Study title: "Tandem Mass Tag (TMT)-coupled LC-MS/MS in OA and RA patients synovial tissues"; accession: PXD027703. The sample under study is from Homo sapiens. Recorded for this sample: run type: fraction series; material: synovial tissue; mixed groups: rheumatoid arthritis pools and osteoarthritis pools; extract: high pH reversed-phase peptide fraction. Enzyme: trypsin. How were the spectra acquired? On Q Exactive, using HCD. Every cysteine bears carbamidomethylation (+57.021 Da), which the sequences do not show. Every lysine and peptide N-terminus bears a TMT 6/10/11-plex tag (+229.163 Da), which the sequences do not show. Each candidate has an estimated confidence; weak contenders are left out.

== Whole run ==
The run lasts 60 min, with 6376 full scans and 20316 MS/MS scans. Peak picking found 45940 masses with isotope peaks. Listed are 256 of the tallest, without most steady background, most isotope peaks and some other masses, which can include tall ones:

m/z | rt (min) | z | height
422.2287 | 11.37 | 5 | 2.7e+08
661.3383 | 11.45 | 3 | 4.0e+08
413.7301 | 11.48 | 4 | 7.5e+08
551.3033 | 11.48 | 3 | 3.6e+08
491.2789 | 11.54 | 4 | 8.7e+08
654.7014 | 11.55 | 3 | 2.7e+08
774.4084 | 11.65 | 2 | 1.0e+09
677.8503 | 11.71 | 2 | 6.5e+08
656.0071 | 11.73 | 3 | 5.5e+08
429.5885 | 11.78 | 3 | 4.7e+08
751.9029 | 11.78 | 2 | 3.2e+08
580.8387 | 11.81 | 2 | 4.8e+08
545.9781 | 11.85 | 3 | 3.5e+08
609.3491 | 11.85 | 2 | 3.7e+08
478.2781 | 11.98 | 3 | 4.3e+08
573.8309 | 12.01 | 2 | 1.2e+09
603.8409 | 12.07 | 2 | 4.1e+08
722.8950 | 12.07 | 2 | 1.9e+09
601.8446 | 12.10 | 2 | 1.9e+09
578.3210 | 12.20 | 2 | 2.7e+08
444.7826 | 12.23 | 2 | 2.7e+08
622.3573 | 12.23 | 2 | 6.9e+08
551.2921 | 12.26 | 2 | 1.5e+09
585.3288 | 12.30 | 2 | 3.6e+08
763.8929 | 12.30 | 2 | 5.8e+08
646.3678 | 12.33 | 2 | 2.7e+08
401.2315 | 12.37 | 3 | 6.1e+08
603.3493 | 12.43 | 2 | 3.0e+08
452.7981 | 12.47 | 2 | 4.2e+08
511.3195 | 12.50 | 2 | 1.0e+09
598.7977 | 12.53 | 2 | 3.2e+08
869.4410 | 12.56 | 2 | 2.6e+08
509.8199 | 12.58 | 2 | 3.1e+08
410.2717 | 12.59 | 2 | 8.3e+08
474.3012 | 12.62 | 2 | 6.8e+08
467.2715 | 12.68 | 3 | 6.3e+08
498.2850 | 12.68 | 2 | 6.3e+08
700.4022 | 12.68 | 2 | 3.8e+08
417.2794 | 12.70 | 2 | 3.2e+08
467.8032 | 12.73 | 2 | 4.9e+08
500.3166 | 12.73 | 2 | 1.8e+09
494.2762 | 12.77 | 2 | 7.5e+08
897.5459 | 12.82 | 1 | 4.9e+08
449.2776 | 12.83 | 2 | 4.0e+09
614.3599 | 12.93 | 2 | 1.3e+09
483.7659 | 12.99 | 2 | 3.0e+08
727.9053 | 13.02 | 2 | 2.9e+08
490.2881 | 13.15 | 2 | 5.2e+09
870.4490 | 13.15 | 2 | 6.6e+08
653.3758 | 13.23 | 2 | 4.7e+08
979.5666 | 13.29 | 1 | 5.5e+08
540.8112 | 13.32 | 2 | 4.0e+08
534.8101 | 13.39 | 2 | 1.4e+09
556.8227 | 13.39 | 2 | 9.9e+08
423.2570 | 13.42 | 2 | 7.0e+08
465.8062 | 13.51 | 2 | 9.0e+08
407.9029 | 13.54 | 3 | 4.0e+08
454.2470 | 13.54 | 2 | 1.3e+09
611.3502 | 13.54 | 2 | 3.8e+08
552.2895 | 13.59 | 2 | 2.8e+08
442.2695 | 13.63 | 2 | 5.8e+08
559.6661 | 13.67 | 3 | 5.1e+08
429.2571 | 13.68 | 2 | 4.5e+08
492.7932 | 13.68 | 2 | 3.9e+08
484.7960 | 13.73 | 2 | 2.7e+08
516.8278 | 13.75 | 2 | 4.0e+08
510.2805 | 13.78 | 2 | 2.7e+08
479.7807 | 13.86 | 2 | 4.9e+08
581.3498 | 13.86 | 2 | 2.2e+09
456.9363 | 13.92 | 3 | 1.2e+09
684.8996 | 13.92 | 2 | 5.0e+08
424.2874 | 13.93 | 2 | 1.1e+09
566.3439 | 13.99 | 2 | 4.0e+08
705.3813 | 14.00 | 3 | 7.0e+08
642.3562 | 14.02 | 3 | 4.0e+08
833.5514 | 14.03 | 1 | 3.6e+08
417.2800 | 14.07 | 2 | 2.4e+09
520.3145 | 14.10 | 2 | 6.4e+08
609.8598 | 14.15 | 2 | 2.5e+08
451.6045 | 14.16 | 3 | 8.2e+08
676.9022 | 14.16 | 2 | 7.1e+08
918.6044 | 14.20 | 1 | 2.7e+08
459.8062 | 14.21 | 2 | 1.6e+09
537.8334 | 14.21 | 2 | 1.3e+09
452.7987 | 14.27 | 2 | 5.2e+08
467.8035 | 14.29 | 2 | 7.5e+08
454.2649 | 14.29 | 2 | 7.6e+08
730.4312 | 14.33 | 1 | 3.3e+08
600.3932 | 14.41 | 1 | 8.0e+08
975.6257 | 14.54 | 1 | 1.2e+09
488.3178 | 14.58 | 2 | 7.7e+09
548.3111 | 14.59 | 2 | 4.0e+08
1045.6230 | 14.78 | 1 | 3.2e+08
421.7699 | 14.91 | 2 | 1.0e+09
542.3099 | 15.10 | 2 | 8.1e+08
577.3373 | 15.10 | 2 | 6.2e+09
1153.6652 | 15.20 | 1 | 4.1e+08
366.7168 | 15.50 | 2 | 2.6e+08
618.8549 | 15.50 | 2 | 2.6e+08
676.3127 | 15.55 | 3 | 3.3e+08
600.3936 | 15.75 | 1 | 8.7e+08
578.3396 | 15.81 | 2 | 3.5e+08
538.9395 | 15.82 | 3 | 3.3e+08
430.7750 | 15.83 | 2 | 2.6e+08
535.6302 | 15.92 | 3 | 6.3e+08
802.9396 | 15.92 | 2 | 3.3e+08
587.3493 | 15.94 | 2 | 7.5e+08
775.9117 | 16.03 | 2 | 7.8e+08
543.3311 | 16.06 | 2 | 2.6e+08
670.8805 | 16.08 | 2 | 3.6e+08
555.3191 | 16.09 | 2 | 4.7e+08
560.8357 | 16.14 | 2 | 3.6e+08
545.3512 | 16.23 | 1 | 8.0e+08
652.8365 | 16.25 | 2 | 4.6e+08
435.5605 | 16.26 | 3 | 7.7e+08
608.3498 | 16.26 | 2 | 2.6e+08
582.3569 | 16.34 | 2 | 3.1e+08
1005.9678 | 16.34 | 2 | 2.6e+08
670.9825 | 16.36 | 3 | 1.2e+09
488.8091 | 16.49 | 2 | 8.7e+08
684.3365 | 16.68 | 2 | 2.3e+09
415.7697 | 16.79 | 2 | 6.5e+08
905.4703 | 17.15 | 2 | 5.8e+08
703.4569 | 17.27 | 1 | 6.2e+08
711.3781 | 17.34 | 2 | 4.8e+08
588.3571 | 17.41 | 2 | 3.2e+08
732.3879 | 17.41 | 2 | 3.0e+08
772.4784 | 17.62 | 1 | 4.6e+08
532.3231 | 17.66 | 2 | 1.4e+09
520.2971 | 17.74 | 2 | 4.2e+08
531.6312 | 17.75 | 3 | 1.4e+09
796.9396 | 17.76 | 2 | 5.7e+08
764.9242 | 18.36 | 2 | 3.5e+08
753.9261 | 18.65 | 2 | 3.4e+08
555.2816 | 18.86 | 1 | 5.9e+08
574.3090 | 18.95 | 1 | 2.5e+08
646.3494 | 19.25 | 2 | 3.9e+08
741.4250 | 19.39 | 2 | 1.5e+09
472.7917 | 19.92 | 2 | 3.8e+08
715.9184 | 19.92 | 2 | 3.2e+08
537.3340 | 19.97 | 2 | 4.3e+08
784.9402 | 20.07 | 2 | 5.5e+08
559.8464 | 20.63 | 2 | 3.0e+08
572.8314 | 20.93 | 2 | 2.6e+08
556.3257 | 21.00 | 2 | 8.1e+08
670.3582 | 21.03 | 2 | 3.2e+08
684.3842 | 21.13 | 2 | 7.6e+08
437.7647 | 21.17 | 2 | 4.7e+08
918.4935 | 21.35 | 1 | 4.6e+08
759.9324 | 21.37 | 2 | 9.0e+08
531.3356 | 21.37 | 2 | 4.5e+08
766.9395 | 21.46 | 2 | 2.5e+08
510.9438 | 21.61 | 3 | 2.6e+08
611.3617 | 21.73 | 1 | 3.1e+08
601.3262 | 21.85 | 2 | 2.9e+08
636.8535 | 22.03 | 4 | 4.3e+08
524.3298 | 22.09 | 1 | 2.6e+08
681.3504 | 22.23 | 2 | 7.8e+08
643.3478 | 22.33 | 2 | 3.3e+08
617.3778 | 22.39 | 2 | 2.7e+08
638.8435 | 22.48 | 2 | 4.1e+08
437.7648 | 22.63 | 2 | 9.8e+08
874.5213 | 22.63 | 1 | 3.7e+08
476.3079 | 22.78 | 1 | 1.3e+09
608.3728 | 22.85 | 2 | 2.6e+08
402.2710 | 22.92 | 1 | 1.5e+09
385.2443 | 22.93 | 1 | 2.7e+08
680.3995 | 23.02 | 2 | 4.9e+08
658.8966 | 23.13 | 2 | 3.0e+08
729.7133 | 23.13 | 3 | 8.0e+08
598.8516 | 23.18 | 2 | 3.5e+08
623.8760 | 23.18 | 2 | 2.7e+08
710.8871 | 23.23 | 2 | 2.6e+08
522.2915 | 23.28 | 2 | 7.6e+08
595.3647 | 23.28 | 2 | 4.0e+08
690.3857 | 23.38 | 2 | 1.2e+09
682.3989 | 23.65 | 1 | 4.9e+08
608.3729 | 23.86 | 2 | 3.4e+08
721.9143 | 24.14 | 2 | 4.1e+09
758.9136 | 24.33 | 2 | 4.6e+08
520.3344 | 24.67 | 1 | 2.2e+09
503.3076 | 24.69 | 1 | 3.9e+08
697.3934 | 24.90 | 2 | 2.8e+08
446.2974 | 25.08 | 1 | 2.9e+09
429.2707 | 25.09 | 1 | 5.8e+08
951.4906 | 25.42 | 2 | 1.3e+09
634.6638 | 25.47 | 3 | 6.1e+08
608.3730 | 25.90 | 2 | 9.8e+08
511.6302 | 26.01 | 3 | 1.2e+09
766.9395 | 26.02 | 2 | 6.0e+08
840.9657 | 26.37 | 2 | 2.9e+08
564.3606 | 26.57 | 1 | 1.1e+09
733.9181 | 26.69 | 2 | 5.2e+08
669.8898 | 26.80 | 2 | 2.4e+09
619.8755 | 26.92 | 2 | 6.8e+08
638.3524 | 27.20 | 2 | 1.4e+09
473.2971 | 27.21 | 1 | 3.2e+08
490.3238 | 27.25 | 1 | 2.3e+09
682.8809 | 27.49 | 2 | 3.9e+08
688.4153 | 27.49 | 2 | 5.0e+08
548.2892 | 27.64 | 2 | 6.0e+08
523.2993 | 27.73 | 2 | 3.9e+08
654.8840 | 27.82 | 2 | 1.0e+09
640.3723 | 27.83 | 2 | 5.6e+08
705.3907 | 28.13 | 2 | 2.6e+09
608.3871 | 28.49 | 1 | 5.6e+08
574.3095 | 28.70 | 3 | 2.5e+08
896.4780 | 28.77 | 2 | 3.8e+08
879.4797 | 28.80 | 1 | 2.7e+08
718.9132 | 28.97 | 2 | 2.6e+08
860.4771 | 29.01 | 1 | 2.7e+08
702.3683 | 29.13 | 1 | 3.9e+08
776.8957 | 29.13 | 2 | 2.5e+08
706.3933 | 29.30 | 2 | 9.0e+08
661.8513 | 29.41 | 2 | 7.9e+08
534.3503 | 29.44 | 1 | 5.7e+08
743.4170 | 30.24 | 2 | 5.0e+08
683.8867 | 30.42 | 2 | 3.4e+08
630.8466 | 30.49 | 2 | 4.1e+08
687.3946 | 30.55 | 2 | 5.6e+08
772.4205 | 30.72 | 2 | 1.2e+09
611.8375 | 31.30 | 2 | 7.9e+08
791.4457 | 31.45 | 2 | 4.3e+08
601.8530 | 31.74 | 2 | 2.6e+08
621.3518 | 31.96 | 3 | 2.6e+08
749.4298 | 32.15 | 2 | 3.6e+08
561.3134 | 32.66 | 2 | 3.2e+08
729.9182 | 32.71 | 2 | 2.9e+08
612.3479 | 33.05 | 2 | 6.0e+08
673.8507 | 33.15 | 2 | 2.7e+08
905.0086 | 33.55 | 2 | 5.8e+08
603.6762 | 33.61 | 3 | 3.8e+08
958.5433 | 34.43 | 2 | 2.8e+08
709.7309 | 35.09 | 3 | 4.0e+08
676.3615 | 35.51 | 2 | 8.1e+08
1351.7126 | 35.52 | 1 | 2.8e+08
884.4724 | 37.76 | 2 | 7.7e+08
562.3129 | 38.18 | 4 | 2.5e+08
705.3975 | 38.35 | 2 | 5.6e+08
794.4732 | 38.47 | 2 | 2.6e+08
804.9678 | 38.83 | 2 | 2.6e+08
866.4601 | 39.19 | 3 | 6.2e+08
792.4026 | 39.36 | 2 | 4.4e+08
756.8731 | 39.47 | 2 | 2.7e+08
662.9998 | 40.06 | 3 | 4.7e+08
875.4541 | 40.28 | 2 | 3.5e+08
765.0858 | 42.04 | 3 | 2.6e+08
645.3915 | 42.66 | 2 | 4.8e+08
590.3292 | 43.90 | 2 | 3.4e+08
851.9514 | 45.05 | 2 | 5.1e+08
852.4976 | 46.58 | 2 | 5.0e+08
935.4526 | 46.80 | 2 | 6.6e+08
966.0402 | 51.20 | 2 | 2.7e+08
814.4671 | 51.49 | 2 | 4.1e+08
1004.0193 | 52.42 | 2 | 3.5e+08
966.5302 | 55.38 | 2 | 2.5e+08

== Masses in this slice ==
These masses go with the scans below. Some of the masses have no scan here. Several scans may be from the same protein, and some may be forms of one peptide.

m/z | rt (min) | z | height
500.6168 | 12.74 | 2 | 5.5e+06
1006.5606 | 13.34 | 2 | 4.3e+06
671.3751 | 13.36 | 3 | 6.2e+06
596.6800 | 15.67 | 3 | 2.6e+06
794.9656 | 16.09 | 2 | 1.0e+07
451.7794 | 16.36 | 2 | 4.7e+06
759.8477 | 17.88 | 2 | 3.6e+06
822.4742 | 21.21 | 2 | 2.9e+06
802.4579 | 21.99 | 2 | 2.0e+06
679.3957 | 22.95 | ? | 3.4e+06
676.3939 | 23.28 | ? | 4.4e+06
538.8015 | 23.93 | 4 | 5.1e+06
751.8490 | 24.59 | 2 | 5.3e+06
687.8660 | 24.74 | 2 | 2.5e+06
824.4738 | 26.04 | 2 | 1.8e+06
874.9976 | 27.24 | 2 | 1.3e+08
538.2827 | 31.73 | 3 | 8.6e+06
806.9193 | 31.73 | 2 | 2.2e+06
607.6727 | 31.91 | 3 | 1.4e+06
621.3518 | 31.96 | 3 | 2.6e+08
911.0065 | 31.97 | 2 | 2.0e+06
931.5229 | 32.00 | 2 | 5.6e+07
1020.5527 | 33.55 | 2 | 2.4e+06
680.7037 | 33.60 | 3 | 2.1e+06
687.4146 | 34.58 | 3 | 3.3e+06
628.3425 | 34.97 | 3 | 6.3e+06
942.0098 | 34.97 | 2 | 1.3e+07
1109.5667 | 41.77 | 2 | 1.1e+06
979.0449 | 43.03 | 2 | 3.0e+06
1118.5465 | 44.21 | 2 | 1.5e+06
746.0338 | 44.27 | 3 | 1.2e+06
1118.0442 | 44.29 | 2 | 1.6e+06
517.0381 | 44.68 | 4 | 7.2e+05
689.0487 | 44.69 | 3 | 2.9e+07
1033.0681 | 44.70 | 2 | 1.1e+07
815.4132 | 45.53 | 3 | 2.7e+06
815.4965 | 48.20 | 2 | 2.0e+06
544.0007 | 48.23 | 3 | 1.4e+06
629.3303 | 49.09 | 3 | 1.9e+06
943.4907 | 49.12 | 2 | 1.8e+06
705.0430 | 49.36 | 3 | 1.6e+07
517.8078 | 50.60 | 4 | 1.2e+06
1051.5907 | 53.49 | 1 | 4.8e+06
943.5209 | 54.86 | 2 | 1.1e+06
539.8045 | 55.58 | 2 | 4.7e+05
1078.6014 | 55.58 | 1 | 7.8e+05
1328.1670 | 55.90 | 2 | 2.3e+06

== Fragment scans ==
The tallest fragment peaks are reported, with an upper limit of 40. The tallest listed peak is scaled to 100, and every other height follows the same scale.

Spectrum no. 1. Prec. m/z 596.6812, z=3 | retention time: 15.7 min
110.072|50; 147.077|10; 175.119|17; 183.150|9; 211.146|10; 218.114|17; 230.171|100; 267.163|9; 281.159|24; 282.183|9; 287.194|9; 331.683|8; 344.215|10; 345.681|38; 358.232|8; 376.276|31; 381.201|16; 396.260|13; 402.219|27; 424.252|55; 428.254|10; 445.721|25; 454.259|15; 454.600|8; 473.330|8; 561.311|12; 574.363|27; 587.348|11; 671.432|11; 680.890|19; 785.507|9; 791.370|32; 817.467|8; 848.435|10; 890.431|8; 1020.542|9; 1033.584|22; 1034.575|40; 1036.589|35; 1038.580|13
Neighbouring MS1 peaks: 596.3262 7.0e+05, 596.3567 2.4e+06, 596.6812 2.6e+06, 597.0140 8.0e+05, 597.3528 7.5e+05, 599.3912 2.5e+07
Fragment assignments:
147.077	y1
218.114	y2
428.254	y4
785.507	y5
287.194	b1
424.252	b2
561.311	b3
281.159	b3²⁺
345.681	b4²⁺
381.201	b5²⁺
890.431	b6
445.721	b6²⁺
680.890	b8²⁺
396.260	a2
282.183	internal PLA
671.432	internal AEIK
110.072	immonium H
230.171	cleaved tag
Interpretation: GHHEAEIKPLAQ (confidence 55%) / GHHEAELKPLAQ (confidence 40%)
From: Myoglobin (MB, P02144)

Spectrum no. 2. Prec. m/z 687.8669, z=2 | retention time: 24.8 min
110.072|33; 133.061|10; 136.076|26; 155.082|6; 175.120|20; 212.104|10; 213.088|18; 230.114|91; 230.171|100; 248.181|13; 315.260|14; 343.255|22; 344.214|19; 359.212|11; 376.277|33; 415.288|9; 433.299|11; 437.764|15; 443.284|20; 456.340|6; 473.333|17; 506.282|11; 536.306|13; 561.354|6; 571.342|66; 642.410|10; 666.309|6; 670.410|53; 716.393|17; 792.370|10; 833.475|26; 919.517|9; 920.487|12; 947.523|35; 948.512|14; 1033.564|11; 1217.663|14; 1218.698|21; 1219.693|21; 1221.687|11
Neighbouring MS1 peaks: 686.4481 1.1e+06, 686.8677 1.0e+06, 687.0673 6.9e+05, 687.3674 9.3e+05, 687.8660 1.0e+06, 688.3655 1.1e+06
Fragment assignments:
133.061	y1
230.114	y2
344.214	b1
443.284	b2
571.342	b3
670.410	b4
833.475	b5
947.523	b6
212.104	y2-H2O
213.088	y2-NH3
415.288	a2
919.517	a6
136.076	immonium Y
230.171	cleaved tag
Interpretation: NVQVYNPTPN (confidence 99%)
From: Collagen alpha-1(XII) chain (COL12A1, Q99715)

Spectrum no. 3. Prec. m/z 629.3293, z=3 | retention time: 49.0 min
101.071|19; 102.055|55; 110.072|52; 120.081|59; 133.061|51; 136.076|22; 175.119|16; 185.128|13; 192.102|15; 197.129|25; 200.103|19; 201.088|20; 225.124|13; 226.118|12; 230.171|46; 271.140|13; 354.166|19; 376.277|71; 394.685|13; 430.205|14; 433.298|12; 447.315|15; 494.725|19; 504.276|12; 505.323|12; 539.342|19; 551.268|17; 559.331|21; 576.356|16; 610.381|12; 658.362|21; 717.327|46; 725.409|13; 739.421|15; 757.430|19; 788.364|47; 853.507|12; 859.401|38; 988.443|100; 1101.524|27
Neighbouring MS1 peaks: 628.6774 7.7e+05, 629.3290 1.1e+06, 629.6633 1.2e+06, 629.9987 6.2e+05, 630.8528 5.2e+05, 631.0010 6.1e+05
Fragment assignments:
133.061	y1
717.327	b4
788.364	b5
859.401	b6
988.443	b7
1101.524	b8
271.140	internal AQA
101.071	immonium Q
102.055	immonium E
230.171	cleaved tag
Interpretation: NEEDAAELVALAQAVN (confidence 90%)
From: Ubiquitin-like modifier-activating enzyme 1 (UBA1, P22314)

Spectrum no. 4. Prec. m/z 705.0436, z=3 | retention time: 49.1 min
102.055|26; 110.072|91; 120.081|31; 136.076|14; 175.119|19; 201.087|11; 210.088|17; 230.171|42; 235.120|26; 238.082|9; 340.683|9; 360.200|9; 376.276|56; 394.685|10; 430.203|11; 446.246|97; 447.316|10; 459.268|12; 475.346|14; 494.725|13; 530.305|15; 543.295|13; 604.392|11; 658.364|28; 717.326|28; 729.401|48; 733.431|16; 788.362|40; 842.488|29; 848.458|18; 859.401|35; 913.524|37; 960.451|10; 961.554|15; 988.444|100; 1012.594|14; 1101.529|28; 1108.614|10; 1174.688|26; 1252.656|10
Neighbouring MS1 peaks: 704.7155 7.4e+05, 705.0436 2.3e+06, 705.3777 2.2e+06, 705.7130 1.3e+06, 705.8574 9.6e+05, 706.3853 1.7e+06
Against scan 3, the neutral mass is about 227.14 Da heavier. The peaks in common include scan 3's b4, b5, b6, b7 and b8. Moved by the same mass: that scan's y1 to 360.200 (y3 here).
Fragment assignments:
175.119	y1
360.200	y3
459.268	y4
530.305	y5
658.364	y6
729.401	y7
842.488	y8
913.524	y9
1012.594	y10
717.326	b4
788.362	b5
859.401	b6
988.444	b7
1101.529	b8
960.451	a7
201.087	internal AE
102.055	immonium E
230.171	cleaved tag
Interpretation: NEEDAAELVALAQAVNAR (confidence 99%)
From: Ubiquitin-like modifier-activating enzyme 1 (UBA1, P22314)

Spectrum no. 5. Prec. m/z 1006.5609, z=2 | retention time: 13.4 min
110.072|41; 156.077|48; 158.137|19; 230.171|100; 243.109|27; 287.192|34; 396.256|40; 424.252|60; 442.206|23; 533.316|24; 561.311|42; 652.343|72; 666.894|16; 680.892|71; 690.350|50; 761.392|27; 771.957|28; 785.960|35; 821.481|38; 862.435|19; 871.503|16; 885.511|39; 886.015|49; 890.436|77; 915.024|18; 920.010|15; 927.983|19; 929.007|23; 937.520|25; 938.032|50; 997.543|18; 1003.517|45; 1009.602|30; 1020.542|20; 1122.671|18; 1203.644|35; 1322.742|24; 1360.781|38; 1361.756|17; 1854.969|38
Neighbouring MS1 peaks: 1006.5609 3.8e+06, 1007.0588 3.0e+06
Fragment assignments:
156.077	y1
243.109	y2
442.206	y4
652.343	y6
1009.602	y7
287.192	b1
424.252	b2
561.311	b3
690.350	b4
761.392	b5
890.436	b6
1003.517	b7
1360.781	b8
680.892	b8²⁺
785.960	b10²⁺
821.481	b11²⁺
885.511	b12²⁺
396.256	a2
533.316	a3
862.435	a6
110.072	immonium H
230.171	cleaved tag
886.015	b12²⁺+i
Interpretation: GHHEAEIKPLAQSH (confidence 55%) / GHHEAELKPLAQSH (confidence 40%)
From: Myoglobin (MB, P02144)

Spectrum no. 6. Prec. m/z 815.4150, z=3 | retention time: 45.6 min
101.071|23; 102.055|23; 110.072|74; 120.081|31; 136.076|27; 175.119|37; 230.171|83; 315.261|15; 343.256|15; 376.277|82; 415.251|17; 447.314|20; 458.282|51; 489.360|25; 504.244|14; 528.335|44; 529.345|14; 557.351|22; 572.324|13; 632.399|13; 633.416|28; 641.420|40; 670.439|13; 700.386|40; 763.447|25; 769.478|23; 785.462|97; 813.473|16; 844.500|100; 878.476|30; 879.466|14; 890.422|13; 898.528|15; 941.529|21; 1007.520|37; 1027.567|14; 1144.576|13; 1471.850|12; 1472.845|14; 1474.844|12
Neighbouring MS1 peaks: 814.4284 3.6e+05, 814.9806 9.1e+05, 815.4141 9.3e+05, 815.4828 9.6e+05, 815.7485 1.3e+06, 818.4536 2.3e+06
Fragment assignments:
175.119	y1
529.345	y4
763.447	y6
878.476	y7
1007.520	y8
1144.576	y9
415.251	b2
528.335	b3
641.420	b4
769.478	b5
898.528	b6
1027.567	b7
101.071	immonium Q
102.055	immonium E
110.072	immonium H
120.081	immonium F
230.171	cleaved tag
Interpretation: ANLLQEEEGSHEDFSQLLR (confidence 99%)
From: Nesprin-3 (SYNE3, Q6ZMZ3)
Probably mixed in: IDVLDPEELK [z=2] - y1 376.277, b2 458.282, y2 489.360, b3 557.351, b4 670.439, b5 785.462, y5 844.500

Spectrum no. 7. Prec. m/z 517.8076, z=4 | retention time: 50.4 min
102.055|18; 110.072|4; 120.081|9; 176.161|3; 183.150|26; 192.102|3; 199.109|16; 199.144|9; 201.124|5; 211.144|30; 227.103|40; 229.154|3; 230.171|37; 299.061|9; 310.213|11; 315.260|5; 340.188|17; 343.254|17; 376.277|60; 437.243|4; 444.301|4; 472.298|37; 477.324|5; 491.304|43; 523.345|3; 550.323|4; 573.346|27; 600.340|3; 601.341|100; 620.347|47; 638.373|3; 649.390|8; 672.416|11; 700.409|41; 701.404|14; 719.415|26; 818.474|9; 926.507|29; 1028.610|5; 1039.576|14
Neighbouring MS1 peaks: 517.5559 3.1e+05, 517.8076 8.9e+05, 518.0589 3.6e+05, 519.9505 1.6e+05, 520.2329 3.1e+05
Fragment assignments:
376.277	y1
491.304	y2
620.347	y3
719.415	y4
343.254	b1
472.298	b2
601.341	b3
700.409	b4
926.507	b6
701.404	y4-H2O
315.260	a1
444.301	a2
573.346	a3
672.416	a4
183.150	internal LP-CO
199.109	internal PE-CO
199.144	internal VV
211.144	internal LP
227.103	internal PE
310.213	internal PLV
340.188	internal PEL
437.243	internal PELP
550.323	internal PELPL
649.390	internal PELPLV
102.055	immonium E
230.171	cleaved tag
Interpretation: IEEVPELPLVVEDK via the M+1 peak (confidence 99%)
From: Large ribosomal subunit protein uL4 (RPL4, P36578)

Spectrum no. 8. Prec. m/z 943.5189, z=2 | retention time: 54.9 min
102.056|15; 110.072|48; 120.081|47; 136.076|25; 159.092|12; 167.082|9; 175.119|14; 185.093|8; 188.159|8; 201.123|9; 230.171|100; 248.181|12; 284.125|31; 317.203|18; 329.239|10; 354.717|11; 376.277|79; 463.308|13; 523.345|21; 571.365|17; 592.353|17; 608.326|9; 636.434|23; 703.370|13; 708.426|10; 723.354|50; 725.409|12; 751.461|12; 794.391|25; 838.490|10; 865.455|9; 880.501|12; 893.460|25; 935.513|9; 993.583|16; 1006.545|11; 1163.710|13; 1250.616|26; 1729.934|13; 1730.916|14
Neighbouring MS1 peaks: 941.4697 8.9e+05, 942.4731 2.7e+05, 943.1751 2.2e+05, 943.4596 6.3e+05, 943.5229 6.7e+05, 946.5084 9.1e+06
Fragment assignments:
376.277	y1
523.345	y2
636.434	y3
751.461	y4
880.501	y5
993.583	y6
317.203	b1
608.326	b3
723.354	b4
794.391	b5
893.460	b6
1006.545	b7
1250.616	b9
102.056	immonium E
120.081	immonium F
136.076	immonium Y
230.171	cleaved tag
Interpretation: SYQDAVLEDIFK (confidence 99%)
From: Peptidyl-prolyl cis-trans isomerase FKBP7 (FKBP7, Q9Y680)

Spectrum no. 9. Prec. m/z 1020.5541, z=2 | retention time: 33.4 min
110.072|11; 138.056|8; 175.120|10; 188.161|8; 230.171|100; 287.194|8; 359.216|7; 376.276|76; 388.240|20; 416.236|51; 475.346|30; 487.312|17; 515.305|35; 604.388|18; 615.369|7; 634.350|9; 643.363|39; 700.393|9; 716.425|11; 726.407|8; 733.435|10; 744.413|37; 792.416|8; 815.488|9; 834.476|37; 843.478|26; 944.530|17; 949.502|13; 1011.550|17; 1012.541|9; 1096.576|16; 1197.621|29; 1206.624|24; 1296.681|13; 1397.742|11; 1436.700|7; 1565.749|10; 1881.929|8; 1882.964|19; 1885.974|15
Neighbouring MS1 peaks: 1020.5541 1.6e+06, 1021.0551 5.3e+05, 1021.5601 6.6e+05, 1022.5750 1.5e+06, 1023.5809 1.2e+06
Fragment assignments:
376.276	y1
475.346	y2
604.388	y3
733.435	y4
834.476	y5
949.502	y6
1096.576	y7
1197.621	y8
1296.681	y9
1397.742	y10
287.194	b1
416.236	b2
515.305	b3
643.363	b4
744.413	b5
843.478	b6
944.530	b7
1206.624	b9
1436.700	b11
1565.749	b12
726.407	b5-H2O
388.240	a2
487.312	a3
615.369	a4
815.488	a6
1011.550	prec-H2O²⁺
230.171	cleaved tag
Interpretation: GEVQTVTFDTEEVK (confidence 99%)
From: Collagen alpha-1(XII) chain (COL12A1, Q99715)

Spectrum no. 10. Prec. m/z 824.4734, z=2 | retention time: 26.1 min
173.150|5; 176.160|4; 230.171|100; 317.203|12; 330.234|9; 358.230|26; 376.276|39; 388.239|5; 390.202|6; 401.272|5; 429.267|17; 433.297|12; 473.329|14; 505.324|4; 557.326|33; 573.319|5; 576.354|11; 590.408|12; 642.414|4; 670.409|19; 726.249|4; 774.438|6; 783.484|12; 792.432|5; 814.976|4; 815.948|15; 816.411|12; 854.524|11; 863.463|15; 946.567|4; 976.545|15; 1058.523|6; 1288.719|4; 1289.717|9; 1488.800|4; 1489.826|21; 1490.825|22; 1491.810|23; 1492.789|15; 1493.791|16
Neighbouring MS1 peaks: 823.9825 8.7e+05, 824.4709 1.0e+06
Fragment assignments:
376.276	y1
590.408	y3
946.567	y6
317.203	b1
388.239	b2
573.319	b4
816.411	b6
1058.523	b8
815.948	prec-NH3²⁺
230.171	cleaved tag
Interpretation: SAGQENLETLK (confidence 99%)
From: Nestin (NES, P48681)
Probably mixed in: QAQILASEAEK [z=2] - b2 429.267, b3 557.326, y3 576.354, b4 670.409, y5 792.432, b6 854.524, y6 863.463, y7 976.545

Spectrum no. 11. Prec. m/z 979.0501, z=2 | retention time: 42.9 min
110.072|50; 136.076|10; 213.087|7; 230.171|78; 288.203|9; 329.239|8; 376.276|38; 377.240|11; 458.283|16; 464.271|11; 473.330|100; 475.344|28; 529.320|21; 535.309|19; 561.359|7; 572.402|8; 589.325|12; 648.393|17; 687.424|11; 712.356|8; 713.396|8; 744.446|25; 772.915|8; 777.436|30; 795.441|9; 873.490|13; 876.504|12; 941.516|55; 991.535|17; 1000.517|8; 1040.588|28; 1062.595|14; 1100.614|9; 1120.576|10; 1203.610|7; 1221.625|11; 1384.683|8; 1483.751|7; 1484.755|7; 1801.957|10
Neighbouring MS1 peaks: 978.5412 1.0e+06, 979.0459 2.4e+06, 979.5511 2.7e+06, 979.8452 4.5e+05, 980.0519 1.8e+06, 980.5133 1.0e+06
Fragment assignments: no assignments
Interpretation: no peptide assigned
A peptide near this m/z would explain some peaks: VEAPSLDVHMDSPDINIEGPDVK [z=3] - y1 376.276, b2 458.283, y2 475.344, b3 529.320, y4 687.424, y5 744.446, y6 873.490, b7 941.516, b8 1040.588, y8 1100.614

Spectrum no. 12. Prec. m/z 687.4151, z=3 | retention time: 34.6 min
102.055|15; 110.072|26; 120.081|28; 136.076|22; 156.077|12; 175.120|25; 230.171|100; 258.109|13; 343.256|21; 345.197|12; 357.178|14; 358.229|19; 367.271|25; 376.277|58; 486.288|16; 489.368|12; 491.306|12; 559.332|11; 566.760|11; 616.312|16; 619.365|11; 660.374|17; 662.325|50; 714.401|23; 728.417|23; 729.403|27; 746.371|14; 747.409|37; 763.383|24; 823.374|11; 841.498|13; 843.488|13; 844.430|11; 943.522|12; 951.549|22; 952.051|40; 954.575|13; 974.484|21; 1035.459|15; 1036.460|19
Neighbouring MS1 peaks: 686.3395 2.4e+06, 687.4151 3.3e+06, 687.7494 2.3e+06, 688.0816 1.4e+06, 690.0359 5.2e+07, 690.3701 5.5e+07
Fragment assignments:
376.277	y1
367.271	y2²⁺
358.229	b1
486.288	b2
728.417	b4
841.498	b5
954.575	b6
843.488	y10-NH3²⁺
102.055	immonium E
230.171	cleaved tag
Interpretation: QQLELLEEDKK (confidence 99%)
From: Shootin-1 (SHTN1, A0MZ66)

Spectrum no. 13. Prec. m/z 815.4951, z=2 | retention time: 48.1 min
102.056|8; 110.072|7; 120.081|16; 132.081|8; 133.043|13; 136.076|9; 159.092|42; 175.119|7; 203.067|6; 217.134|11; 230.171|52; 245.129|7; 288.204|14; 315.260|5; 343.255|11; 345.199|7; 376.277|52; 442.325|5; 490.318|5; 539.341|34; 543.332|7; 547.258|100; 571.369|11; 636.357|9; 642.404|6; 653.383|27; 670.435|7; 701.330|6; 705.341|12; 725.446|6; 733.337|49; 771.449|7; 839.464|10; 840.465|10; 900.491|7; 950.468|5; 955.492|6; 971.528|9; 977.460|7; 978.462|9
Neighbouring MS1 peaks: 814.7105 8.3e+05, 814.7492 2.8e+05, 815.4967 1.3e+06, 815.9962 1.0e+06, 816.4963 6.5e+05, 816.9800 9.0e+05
Fragment assignments:
376.277	y1
490.318	y2
343.255	b1
442.325	b2
571.369	b3
670.435	b4
315.260	a1
102.056	immonium E
230.171	cleaved tag
Interpretation: LVEVIEEVNK (confidence 99%)
From: Shootin-1 (SHTN1, A0MZ66)

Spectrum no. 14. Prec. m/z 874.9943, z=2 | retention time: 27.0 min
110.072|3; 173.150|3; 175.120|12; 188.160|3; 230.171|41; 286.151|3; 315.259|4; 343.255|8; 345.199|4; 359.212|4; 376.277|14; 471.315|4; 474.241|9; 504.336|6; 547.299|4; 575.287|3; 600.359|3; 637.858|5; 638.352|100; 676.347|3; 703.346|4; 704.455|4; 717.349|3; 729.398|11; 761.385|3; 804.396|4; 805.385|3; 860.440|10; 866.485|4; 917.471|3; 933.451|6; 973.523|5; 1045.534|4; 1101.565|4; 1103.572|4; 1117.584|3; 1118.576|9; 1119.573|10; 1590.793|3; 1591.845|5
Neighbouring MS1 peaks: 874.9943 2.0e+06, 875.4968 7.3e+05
Fragment assignments:
376.277	y1
504.336	y2
704.455	y4
359.212	b1
474.241	b2
575.287	b3
703.346	b4
804.396	b5
917.471	b6
1045.534	b7
547.299	a3
866.485	prec-NH3²⁺
230.171	cleaved tag
Interpretation: EDTQTLQSLQK (confidence 99%)
From: Nestin (NES, P48681)

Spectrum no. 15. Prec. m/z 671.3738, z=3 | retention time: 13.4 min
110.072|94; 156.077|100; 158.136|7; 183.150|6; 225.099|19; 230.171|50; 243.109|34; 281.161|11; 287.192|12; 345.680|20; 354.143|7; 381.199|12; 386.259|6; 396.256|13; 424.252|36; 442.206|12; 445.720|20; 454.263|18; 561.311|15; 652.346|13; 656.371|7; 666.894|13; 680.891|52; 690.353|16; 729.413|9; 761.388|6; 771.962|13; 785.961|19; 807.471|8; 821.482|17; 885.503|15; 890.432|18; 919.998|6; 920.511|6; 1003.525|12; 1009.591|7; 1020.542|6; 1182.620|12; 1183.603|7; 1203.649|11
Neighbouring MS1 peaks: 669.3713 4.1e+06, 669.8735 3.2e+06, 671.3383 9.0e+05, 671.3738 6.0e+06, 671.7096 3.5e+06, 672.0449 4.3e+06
Fragment assignments:
156.077	y1
243.109	y2
442.206	y4
652.346	y6
1009.591	y7
287.192	b1
424.252	b2
561.311	b3
281.161	b3²⁺
690.353	b4
345.680	b4²⁺
761.388	b5
381.199	b5²⁺
890.432	b6
445.720	b6²⁺
1003.525	b7
680.891	b8²⁺
729.413	b9²⁺
785.961	b10²⁺
821.482	b11²⁺
885.503	b12²⁺
225.099	y2-H2O
354.143	y3-NH3
920.511	b13-NH3²⁺
396.256	a2
110.072	immonium H
230.171	cleaved tag
Interpretation: GHHEAEIKPLAQSH (confidence 55%) / GHHEAELKPLAQSH (confidence 40%)
From: Myoglobin (MB, P02144)

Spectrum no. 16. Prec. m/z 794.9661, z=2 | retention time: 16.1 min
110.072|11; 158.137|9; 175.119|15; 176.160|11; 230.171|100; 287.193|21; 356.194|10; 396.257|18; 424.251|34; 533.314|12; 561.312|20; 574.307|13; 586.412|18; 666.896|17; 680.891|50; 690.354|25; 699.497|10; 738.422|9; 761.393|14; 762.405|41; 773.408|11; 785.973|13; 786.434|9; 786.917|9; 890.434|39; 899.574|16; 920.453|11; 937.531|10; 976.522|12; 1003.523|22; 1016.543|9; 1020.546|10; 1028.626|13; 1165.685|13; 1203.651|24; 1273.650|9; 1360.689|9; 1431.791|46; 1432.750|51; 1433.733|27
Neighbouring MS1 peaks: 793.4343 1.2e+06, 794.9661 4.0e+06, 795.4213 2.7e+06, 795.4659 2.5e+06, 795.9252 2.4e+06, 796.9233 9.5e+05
Fragment assignments:
586.412	y3
699.497	y4
899.574	y6
1028.626	y7
1165.685	y8
287.193	b1
424.251	b2
561.312	b3
690.354	b4
761.393	b5
890.434	b6
1003.523	b7
680.891	b8²⁺
396.257	a2
533.314	a3
110.072	immonium H
230.171	cleaved tag
Interpretation: GHHEAEIKPL (confidence 55%) / GHHEAELKPL (confidence 40%)
From: Myoglobin (MB, P02144)

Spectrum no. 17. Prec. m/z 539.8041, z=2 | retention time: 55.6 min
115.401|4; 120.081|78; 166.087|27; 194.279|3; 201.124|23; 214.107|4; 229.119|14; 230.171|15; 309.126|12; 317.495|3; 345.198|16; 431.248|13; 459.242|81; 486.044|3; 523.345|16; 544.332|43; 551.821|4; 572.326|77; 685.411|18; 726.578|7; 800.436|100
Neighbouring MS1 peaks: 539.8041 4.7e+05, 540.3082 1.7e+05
Fragment assignments:
166.087	y1
345.198	b1
459.242	b2
572.326	b3
685.411	b4
800.436	b5
431.248	a2
544.332	a3
201.124	internal ID-CO
229.119	internal ID
120.081	immonium F
230.171	cleaved tag
Interpretation: DNIIDLF (confidence 99%)
From: Eukaryotic translation initiation factor 3 subunit E (EIF3E, P60228)

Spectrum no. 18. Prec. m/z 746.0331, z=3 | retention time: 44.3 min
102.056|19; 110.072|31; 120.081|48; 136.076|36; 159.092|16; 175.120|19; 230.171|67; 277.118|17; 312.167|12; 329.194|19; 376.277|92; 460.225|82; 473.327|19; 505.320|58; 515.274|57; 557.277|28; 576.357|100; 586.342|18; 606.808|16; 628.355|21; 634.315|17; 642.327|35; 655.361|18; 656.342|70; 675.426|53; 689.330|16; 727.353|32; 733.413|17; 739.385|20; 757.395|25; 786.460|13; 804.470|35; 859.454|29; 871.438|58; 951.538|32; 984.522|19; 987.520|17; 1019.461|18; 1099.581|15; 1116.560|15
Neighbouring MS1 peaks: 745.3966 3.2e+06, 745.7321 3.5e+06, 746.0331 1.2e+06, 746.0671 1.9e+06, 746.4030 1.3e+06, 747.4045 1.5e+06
Fragment assignments:
175.120	y1
329.194	y3
515.274	y4
727.353	y6
1019.461	y8
586.342	b3
859.454	b5
987.520	b6
1116.560	b7
312.167	y3-NH3
102.056	immonium E
136.076	immonium Y
159.092	immonium W
230.171	cleaved tag
Interpretation: LNECLQEVYEPDWPGR via the M+2 peak (confidence 99%)
From: Myc box-dependent-interacting protein 1 (BIN1, O00499)

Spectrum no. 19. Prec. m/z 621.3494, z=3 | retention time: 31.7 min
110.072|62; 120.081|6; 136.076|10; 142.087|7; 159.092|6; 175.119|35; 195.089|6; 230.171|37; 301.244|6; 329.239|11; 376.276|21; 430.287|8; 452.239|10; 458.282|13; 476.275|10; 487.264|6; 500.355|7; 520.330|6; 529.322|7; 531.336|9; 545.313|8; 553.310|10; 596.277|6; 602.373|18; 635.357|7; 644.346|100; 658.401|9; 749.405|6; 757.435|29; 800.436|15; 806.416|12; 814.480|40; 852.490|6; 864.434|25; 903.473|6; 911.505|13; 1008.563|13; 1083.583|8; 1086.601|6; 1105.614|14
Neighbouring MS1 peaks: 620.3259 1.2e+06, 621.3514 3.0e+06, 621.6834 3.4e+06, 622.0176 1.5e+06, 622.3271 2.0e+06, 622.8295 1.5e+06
Fragment assignments:
175.119	y1
500.355	y4
814.480	y7
476.275	y8²⁺
1008.563	y9
1105.614	y10
553.310	y10²⁺
329.239	b1
458.282	b2
529.322	b3
644.346	b4
757.435	b5
911.505	b7
301.244	a1
430.287	a2
195.089	internal GH
110.072	immonium H
230.171	cleaved tag
Interpretation: VEADIPGHGQEVLIR (confidence 99%)
From: Myoglobin (MB, P02144)

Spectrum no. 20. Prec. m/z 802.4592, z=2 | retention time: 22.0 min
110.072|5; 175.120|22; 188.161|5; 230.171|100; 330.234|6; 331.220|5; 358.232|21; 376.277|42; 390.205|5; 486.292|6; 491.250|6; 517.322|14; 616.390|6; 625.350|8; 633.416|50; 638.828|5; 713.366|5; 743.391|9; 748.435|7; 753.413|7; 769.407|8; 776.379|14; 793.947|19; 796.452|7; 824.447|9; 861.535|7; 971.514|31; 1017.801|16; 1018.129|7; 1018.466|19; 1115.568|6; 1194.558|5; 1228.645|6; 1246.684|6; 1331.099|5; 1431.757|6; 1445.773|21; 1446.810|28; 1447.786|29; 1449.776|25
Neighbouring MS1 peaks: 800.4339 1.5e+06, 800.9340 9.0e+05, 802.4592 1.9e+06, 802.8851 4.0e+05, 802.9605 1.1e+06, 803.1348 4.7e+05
Fragment assignments:
376.277	y1
633.416	y4
748.435	y5
861.535	y6
1246.684	y9
358.232	b1
486.292	b2
743.391	b4
971.514	b6
1115.568	b8
1228.645	b9
616.390	y4-NH3
330.234	a1
793.947	prec-NH3²⁺
230.171	cleaved tag
Interpretation: QQQELDGSLK (confidence 99%)
From: STE20-like serine/threonine-protein kinase (SLK, Q9H2G2)

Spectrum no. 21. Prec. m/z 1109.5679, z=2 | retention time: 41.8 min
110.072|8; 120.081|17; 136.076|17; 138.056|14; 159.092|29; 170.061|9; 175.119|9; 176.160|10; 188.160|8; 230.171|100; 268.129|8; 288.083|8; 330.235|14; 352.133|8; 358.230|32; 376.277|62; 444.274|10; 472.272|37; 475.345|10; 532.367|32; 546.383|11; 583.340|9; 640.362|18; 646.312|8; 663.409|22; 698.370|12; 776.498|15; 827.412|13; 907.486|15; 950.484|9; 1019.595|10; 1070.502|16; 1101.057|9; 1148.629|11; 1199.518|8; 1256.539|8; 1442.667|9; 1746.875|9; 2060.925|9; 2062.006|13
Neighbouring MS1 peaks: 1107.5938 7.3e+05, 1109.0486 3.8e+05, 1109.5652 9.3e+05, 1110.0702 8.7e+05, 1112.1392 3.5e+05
Fragment assignments:
376.277	y1
475.345	y2
532.367	y3
663.409	y4
776.498	y5
1019.595	y7
1148.629	y8
1746.875	y13
358.230	b1
472.272	b2
698.370	b4
827.412	b5
1070.502	b7
330.235	a1
444.274	a2
1101.057	prec-NH3²⁺
159.092	immonium W
230.171	cleaved tag
Interpretation: QNPEEQDEGWLMGVK (confidence 99%)
From: Myc box-dependent-interacting protein 1 (BIN1, O00499)

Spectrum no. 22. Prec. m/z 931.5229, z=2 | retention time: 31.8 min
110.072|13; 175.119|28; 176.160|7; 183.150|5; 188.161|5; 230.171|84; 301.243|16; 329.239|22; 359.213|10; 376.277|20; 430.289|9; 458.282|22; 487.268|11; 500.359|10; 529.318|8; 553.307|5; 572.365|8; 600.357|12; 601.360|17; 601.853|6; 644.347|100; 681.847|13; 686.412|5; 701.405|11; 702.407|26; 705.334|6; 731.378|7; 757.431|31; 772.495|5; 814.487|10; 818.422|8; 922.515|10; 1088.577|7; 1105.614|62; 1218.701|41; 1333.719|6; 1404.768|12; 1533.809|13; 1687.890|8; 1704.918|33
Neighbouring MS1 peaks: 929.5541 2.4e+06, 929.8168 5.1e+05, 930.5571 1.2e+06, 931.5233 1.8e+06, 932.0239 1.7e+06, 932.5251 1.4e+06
Same neutral mass as scan 19, at another charge and at about the same time. The peaks in common include scan 19's b3, b4, b5, y1, y4, y7, y10 and y10²⁺.
Fragment assignments:
175.119	y1
500.359	y4
814.487	y7
1105.614	y10
553.307	y10²⁺
1218.701	y11
1333.719	y12
1404.768	y13
1533.809	y14
329.239	b1
458.282	b2
529.318	b3
644.347	b4
757.431	b5
681.847	b11²⁺
731.378	b12²⁺
1088.577	y10-NH3
301.243	a1
430.289	a2
922.515	prec-H2O²⁺
110.072	immonium H
230.171	cleaved tag
Interpretation: VEADIPGHGQEVLIR (confidence 99%)
From: Myoglobin (MB, P02144)

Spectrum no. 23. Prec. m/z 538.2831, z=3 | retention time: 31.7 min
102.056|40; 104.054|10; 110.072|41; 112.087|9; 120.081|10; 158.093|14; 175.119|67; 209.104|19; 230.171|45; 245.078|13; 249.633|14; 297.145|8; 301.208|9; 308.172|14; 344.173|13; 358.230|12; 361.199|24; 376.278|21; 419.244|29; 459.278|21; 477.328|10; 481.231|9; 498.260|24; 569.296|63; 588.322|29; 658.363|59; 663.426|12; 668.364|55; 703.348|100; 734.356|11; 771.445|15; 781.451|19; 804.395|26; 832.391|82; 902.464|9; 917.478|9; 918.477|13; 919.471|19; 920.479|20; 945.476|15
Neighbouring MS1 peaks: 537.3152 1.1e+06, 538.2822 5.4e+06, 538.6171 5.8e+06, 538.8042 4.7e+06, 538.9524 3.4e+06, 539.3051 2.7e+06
Fragment assignments:
175.119	y1
361.199	y2
498.260	y3
249.633	y3²⁺
569.296	y4
668.364	y5
781.451	y6
301.208	b1
358.230	b2
459.278	b3
588.322	b4
703.348	b5
832.391	b6
945.476	b7
158.093	y1-NH3
344.173	y2-NH3
481.231	y3-NH3
804.395	a6
917.478	a7
209.104	internal AH
245.078	internal ED
308.172	internal VAH
102.056	immonium E
110.072	immonium H
112.087	immonium R-NH3
230.171	cleaved tag
Interpretation: AGTEDELVAHWR (confidence 99%)
From: Nesprin-3 (SYNE3, Q6ZMZ3)

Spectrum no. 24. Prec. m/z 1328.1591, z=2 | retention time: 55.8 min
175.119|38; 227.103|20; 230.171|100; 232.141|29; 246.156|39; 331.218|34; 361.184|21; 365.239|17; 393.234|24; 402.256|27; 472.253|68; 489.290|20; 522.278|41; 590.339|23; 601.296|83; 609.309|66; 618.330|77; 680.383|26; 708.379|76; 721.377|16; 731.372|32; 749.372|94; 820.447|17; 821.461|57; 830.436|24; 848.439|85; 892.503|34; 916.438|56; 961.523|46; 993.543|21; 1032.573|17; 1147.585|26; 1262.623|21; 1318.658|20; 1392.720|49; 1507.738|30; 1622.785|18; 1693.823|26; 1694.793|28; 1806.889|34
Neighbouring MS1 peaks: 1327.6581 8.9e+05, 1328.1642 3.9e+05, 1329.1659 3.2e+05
Fragment assignments:
175.119	y1
232.141	y2
361.184	y3
731.372	y7
830.436	y8
1392.720	y13
1507.738	y14
1622.785	y15
1693.823	y16
1806.889	y17
331.218	b1
402.256	b2
489.290	b3
618.330	b4
749.372	b5
848.439	b6
961.523	b7
1032.573	b8
1147.585	b9
1262.623	b10
1694.793	b14-NH3
590.339	a4
721.377	a5
820.447	a6
1318.658	prec-H2O²⁺
230.171	cleaved tag
Interpretation: TASEMVLADDNFSTIVAAVEEGR via the M+1 peak (confidence 90%)
From: Sarcoplasmic/endoplasmic reticulum calcium ATPase 2 (ATP2A2, P16615) (or a close relative)

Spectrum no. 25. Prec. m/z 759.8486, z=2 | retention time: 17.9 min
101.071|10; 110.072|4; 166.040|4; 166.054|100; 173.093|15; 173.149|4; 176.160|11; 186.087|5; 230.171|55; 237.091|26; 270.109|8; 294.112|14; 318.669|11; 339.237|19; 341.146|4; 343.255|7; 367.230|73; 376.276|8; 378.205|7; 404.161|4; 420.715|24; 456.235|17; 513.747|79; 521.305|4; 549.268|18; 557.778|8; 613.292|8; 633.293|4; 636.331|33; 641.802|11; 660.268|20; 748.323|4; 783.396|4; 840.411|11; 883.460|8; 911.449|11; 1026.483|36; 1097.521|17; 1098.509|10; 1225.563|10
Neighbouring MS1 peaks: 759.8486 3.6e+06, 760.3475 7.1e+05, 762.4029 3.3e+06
Fragment assignments:
166.054	y1
237.091	y2
294.112	y3
367.230	b1
521.305	b3
636.331	b4
783.396	b5
840.411	b6
420.715	b6²⁺
911.449	b7
456.235	b7²⁺
1026.483	b8
513.747	b8²⁺
1097.521	b9
549.268	b9²⁺
613.292	b10²⁺
641.802	b11²⁺
173.093	y2-CH4SO
404.161	y4-H2O
633.293	b11-NH3²⁺
339.237	a1
883.460	a7
186.087	internal QG
270.109	internal PGD
101.071	immonium Q
110.072	immonium H
230.171	cleaved tag
Interpretation: HPGDFGADAQGAM[Oxidation] (confidence 99%)
From: Myoglobin (MB, P02144)

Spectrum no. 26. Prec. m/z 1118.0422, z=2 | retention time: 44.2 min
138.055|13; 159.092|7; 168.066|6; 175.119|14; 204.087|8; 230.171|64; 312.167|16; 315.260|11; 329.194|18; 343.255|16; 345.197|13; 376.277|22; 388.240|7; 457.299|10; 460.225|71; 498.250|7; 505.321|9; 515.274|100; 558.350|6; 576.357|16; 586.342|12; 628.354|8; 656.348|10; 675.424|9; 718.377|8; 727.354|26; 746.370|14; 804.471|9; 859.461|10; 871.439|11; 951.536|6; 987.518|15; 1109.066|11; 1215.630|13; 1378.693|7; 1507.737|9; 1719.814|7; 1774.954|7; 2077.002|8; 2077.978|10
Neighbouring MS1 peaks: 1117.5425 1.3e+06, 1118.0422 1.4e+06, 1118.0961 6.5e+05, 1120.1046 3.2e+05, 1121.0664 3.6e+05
Fragment assignments:
175.119	y1
329.194	y3
515.274	y4
727.354	y6
343.255	b1
457.299	b2
586.342	b3
746.370	b4
859.461	b5
987.518	b6
1215.630	b8
1378.693	b9
1507.737	b10
1719.814	b12
312.167	y3-NH3
498.250	y4-NH3
315.260	a1
558.350	a3
718.377	a4
159.092	immonium W
230.171	cleaved tag
Interpretation: LNECLQEVYEPDWPGR via the M+1 peak (confidence 99%)
From: Myc box-dependent-interacting protein 1 (BIN1, O00499)

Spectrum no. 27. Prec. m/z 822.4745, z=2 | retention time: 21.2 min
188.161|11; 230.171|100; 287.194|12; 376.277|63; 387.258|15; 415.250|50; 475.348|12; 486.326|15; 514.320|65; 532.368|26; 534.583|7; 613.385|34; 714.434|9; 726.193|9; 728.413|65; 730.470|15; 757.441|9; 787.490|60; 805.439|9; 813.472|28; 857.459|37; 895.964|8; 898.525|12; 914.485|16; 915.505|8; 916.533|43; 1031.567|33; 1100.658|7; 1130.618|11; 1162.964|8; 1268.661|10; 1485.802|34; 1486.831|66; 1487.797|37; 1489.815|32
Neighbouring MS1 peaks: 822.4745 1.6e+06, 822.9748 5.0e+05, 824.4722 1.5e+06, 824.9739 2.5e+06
Fragment assignments:
376.277	y1
475.348	y2
532.368	y3
730.470	y5
787.490	y6
916.533	y7
1031.567	y8
1130.618	y9
287.194	b1
415.250	b3
514.320	b4
613.385	b5
728.413	b6
857.459	b7
914.485	b8
1268.661	b12
898.525	y7-H2O
387.258	a3
486.326	a4
813.472	prec-H2O²⁺
230.171	cleaved tag
Interpretation: GGAVVDEGPTGVK (confidence 99%)
From: Monocarboxylate transporter 4 (SLC16A3, O15427)

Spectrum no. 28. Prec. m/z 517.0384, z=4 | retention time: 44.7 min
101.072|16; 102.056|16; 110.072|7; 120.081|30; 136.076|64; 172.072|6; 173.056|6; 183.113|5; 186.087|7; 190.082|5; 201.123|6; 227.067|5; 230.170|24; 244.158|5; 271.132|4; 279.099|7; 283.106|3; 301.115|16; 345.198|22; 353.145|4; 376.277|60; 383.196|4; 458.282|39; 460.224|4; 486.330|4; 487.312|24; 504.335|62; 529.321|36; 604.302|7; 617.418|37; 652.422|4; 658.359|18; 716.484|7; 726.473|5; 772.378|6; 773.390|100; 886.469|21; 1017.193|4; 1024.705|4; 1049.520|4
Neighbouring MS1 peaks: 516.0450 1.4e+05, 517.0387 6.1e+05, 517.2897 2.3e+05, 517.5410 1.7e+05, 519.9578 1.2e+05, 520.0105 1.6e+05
Fragment assignments:
376.277	y1
504.335	y2
617.418	y3
716.484	y4
345.198	b1
458.282	b2
529.321	b3
658.359	b4
773.390	b5
886.469	b6
487.312	y2-NH3
244.158	y2-NH3²⁺
173.056	internal DG
186.087	internal GQ
279.099	internal YD
301.115	internal DGQ
101.072	immonium Q
102.056	immonium E
136.076	immonium Y
230.170	cleaved tag
Interpretation: DLAEDLYDGQVLQK (confidence 99%)
From: Alpha-parvin (PARVA, Q9NVD7)

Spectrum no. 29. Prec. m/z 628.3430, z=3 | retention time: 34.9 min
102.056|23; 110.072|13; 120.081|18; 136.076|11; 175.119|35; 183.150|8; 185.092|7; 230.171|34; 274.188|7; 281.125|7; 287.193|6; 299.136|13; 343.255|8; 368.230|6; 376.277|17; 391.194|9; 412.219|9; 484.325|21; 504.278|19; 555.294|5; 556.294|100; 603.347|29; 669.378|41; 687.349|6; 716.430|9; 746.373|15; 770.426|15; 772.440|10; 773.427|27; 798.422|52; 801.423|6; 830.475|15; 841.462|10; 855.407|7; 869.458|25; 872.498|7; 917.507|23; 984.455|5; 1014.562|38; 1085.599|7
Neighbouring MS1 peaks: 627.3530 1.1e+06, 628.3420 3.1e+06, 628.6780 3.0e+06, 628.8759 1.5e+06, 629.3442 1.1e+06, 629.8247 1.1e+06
Fragment assignments:
175.119	y1
391.194	y3
504.278	y4
603.347	y5
716.430	y6
830.475	y7
917.507	y8
1014.562	y9
1085.599	y10
287.193	b1
556.294	b4
669.378	b5
798.422	b6
869.458	b7
770.426	a6
841.462	a7
185.092	internal PS
281.125	internal PSN-H2O
299.136	internal PSN
412.219	internal PSNL
102.056	immonium E
230.171	cleaved tag
Interpretation: GPGDLEAPSNLVISER (confidence 99%)
From: Collagen alpha-1(XII) chain (COL12A1, Q99715)

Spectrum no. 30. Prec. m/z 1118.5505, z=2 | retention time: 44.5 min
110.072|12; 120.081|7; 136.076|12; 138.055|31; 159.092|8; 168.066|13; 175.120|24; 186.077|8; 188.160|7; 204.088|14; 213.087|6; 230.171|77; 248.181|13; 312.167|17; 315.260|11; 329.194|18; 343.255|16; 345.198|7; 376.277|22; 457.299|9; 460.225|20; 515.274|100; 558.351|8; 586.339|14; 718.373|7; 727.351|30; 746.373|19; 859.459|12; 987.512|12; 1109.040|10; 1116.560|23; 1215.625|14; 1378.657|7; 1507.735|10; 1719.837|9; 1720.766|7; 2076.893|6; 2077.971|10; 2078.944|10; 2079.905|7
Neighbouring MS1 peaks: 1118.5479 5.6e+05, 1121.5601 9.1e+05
Fragment assignments:
175.120	y1
329.194	y3
515.274	y4
727.351	y6
343.255	b1
457.299	b2
586.339	b3
746.373	b4
859.459	b5
987.512	b6
1116.560	b7
1215.625	b8
1507.735	b10
312.167	y3-NH3
315.260	a1
558.351	a3
718.373	a4
1109.040	prec-NH3²⁺
213.087	internal PD
136.076	immonium Y
159.092	immonium W
230.171	cleaved tag
Interpretation: LNECLQEVYEPDWPGR via the M+2 peak (confidence 99%)
From: Myc box-dependent-interacting protein 1 (BIN1, O00499)

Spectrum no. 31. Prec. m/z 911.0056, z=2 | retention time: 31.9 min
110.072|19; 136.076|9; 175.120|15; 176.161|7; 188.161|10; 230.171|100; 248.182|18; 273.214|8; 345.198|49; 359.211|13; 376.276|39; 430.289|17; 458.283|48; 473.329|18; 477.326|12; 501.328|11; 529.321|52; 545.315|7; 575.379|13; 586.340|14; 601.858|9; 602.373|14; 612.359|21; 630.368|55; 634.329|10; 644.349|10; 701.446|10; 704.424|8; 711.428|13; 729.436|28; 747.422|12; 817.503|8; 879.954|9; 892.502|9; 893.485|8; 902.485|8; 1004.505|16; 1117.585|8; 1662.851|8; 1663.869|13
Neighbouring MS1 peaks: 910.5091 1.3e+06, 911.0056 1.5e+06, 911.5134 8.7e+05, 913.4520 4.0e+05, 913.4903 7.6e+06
Fragment assignments:
376.276	y1
575.379	y3
704.424	y4
817.503	y5
359.211	b1
634.329	b4
747.422	b5
1004.505	b7
1117.585	b8
902.485	prec-NH3²⁺
230.171	cleaved tag
Interpretation: ETSSLQELEAQK (confidence 99%)
From: Epidermal growth factor receptor substrate 15-like 1 (EPS15L1, Q9UBC2)

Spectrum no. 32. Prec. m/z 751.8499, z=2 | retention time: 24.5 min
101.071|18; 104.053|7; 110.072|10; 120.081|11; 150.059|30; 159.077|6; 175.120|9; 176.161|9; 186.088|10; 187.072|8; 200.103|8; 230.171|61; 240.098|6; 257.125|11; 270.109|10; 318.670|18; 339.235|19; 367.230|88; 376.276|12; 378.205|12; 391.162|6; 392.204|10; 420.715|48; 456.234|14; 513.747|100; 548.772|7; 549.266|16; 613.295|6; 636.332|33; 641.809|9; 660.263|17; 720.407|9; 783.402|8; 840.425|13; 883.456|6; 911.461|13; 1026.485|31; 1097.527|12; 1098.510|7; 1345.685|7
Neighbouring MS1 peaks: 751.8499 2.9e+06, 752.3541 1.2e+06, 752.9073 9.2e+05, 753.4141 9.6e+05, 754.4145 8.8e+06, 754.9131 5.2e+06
Against scan 25, the neutral mass is about 16.00 Da lighter. Shared peaks include scan 25's b7, b7²⁺, b8, b8²⁺, b9, b9²⁺, b10²⁺ and b11²⁺. Moved by the same mass: that scan's y1 to 150.059.
Fragment assignments:
150.059	y1
367.230	b1
636.332	b4
783.402	b5
840.425	b6
420.715	b6²⁺
911.461	b7
456.234	b7²⁺
1026.485	b8
513.747	b8²⁺
1097.527	b9
549.266	b9²⁺
613.295	b10²⁺
641.809	b11²⁺
339.235	a1
159.077	internal AD-CO
186.088	internal QG
187.072	internal AD
200.103	internal AQ
257.125	internal AQG
270.109	internal PGD
391.162	internal DFGA
101.071	immonium Q
104.053	immonium M
110.072	immonium H
120.081	immonium F
230.171	cleaved tag
Interpretation: HPGDFGADAQGAM (confidence 99%)
From: Myoglobin (MB, P02144)

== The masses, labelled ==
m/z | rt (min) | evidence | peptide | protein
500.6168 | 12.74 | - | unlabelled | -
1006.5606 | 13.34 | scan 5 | GHHEAEIKPLAQSH (I or L uncertain) | MB
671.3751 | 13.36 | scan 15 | GHHEAEIKPLAQSH (I or L uncertain) | MB
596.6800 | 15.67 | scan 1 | GHHEAEIKPLAQ (I or L uncertain) | MB
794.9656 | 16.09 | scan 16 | GHHEAEIKPL (I or L uncertain) | MB
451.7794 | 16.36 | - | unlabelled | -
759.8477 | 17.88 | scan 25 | HPGDFGADAQGAM[Oxidation] | MB
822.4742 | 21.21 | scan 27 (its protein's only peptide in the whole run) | GGAVVDEGPTGVK | SLC16A3 (rests on one peptide)
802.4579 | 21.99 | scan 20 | QQQELDGSLK | SLK
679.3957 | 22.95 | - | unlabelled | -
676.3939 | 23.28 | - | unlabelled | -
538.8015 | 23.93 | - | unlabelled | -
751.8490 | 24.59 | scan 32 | HPGDFGADAQGAM | MB
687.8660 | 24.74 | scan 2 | NVQVYNPTPN | COL12A1
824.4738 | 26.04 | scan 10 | SAGQENLETLK | NES
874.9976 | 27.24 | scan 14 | EDTQTLQSLQK | NES
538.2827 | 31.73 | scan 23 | AGTEDELVAHWR | SYNE3
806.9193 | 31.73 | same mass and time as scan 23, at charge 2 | AGTEDELVAHWR | SYNE3
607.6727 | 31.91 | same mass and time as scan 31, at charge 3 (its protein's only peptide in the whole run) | ETSSLQELEAQK | EPS15L1 (rests on one peptide)
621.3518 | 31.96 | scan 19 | VEADIPGHGQEVLIR | MB
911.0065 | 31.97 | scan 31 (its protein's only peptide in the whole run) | ETSSLQELEAQK | EPS15L1 (rests on one peptide)
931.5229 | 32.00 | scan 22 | VEADIPGHGQEVLIR | MB
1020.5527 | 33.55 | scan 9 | GEVQTVTFDTEEVK | COL12A1
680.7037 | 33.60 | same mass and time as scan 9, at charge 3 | GEVQTVTFDTEEVK | COL12A1
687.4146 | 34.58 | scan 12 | QQLELLEEDKK | SHTN1
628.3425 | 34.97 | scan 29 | GPGDLEAPSNLVISER | COL12A1
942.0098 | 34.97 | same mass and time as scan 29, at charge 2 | GPGDLEAPSNLVISER | COL12A1
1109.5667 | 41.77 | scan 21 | QNPEEQDEGWLMGVK | BIN1
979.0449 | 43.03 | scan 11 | unlabelled | -
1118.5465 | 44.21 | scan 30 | LNECLQEVYEPDWPGR via the M+2 peak | BIN1
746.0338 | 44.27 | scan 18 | LNECLQEVYEPDWPGR via the M+2 peak | BIN1
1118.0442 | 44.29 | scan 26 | LNECLQEVYEPDWPGR via the M+1 peak | BIN1
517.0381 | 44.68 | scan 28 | DLAEDLYDGQVLQK | PARVA
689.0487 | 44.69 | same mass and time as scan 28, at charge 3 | DLAEDLYDGQVLQK | PARVA
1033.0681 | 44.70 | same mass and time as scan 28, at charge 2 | DLAEDLYDGQVLQK | PARVA
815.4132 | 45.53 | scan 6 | ANLLQEEEGSHEDFSQLLR | SYNE3
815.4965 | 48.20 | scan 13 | LVEVIEEVNK | SHTN1
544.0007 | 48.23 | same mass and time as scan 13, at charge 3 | LVEVIEEVNK | SHTN1
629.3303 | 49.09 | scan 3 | NEEDAAELVALAQAVN | UBA1
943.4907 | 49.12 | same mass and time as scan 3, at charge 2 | NEEDAAELVALAQAVN | UBA1
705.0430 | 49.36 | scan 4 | NEEDAAELVALAQAVNAR | UBA1
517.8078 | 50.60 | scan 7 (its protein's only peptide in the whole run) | IEEVPELPLVVEDK via the M+1 peak | RPL4 (rests on one peptide)
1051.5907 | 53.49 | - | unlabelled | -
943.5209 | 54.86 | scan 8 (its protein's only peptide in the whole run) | SYQDAVLEDIFK | FKBP7 (rests on one peptide)
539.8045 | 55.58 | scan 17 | DNIIDLF | EIF3E
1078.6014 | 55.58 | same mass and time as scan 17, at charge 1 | DNIIDLF | EIF3E
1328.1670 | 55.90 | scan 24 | TASEMVLADDNFSTIVAAVEEGR via the M+1 peak | ATP2A2 (or a close relative)

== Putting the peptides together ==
- Scans 1, 5, 15, 16, 19, 22, 25 and 32: 5 peptides of Myoglobin (MB, P02144). These scans cover residues 18-32, 81-94 and 120-132 of its 154 residues.
- Scans 2, 9 and 29: 3 peptides of Collagen alpha-1(XII) chain (COL12A1, Q99715). These scans cover residues 1381-1396, 1939-1948 and 2628-2641 of its 3063 residues.
- Scans 3 and 4: 2 peptides of Ubiquitin-like modifier-activating enzyme 1 (UBA1, P22314). These scans cover residues 351-368 of its 1058 residues.
- Scans 6 and 23: 2 peptides of Nesprin-3 (SYNE3, Q6ZMZ3). These scans cover residues 365-376 and 793-811 of its 975 residues.
- Scans 10 and 14: 2 peptides of Nestin (NES, P48681). These scans cover residues 620-630 and 831-841 of its 1621 residues.
- Scans 12 and 13: 2 peptides of Shootin-1 (SHTN1, A0MZ66). These scans cover residues 172-181 and 308-318 of its 631 residues.
- Scans 18, 21, 26 and 30: 2 peptides of Myc box-dependent-interacting protein 1 (BIN1, O00499). These scans cover residues 82-97 and 553-567 of its 593 residues.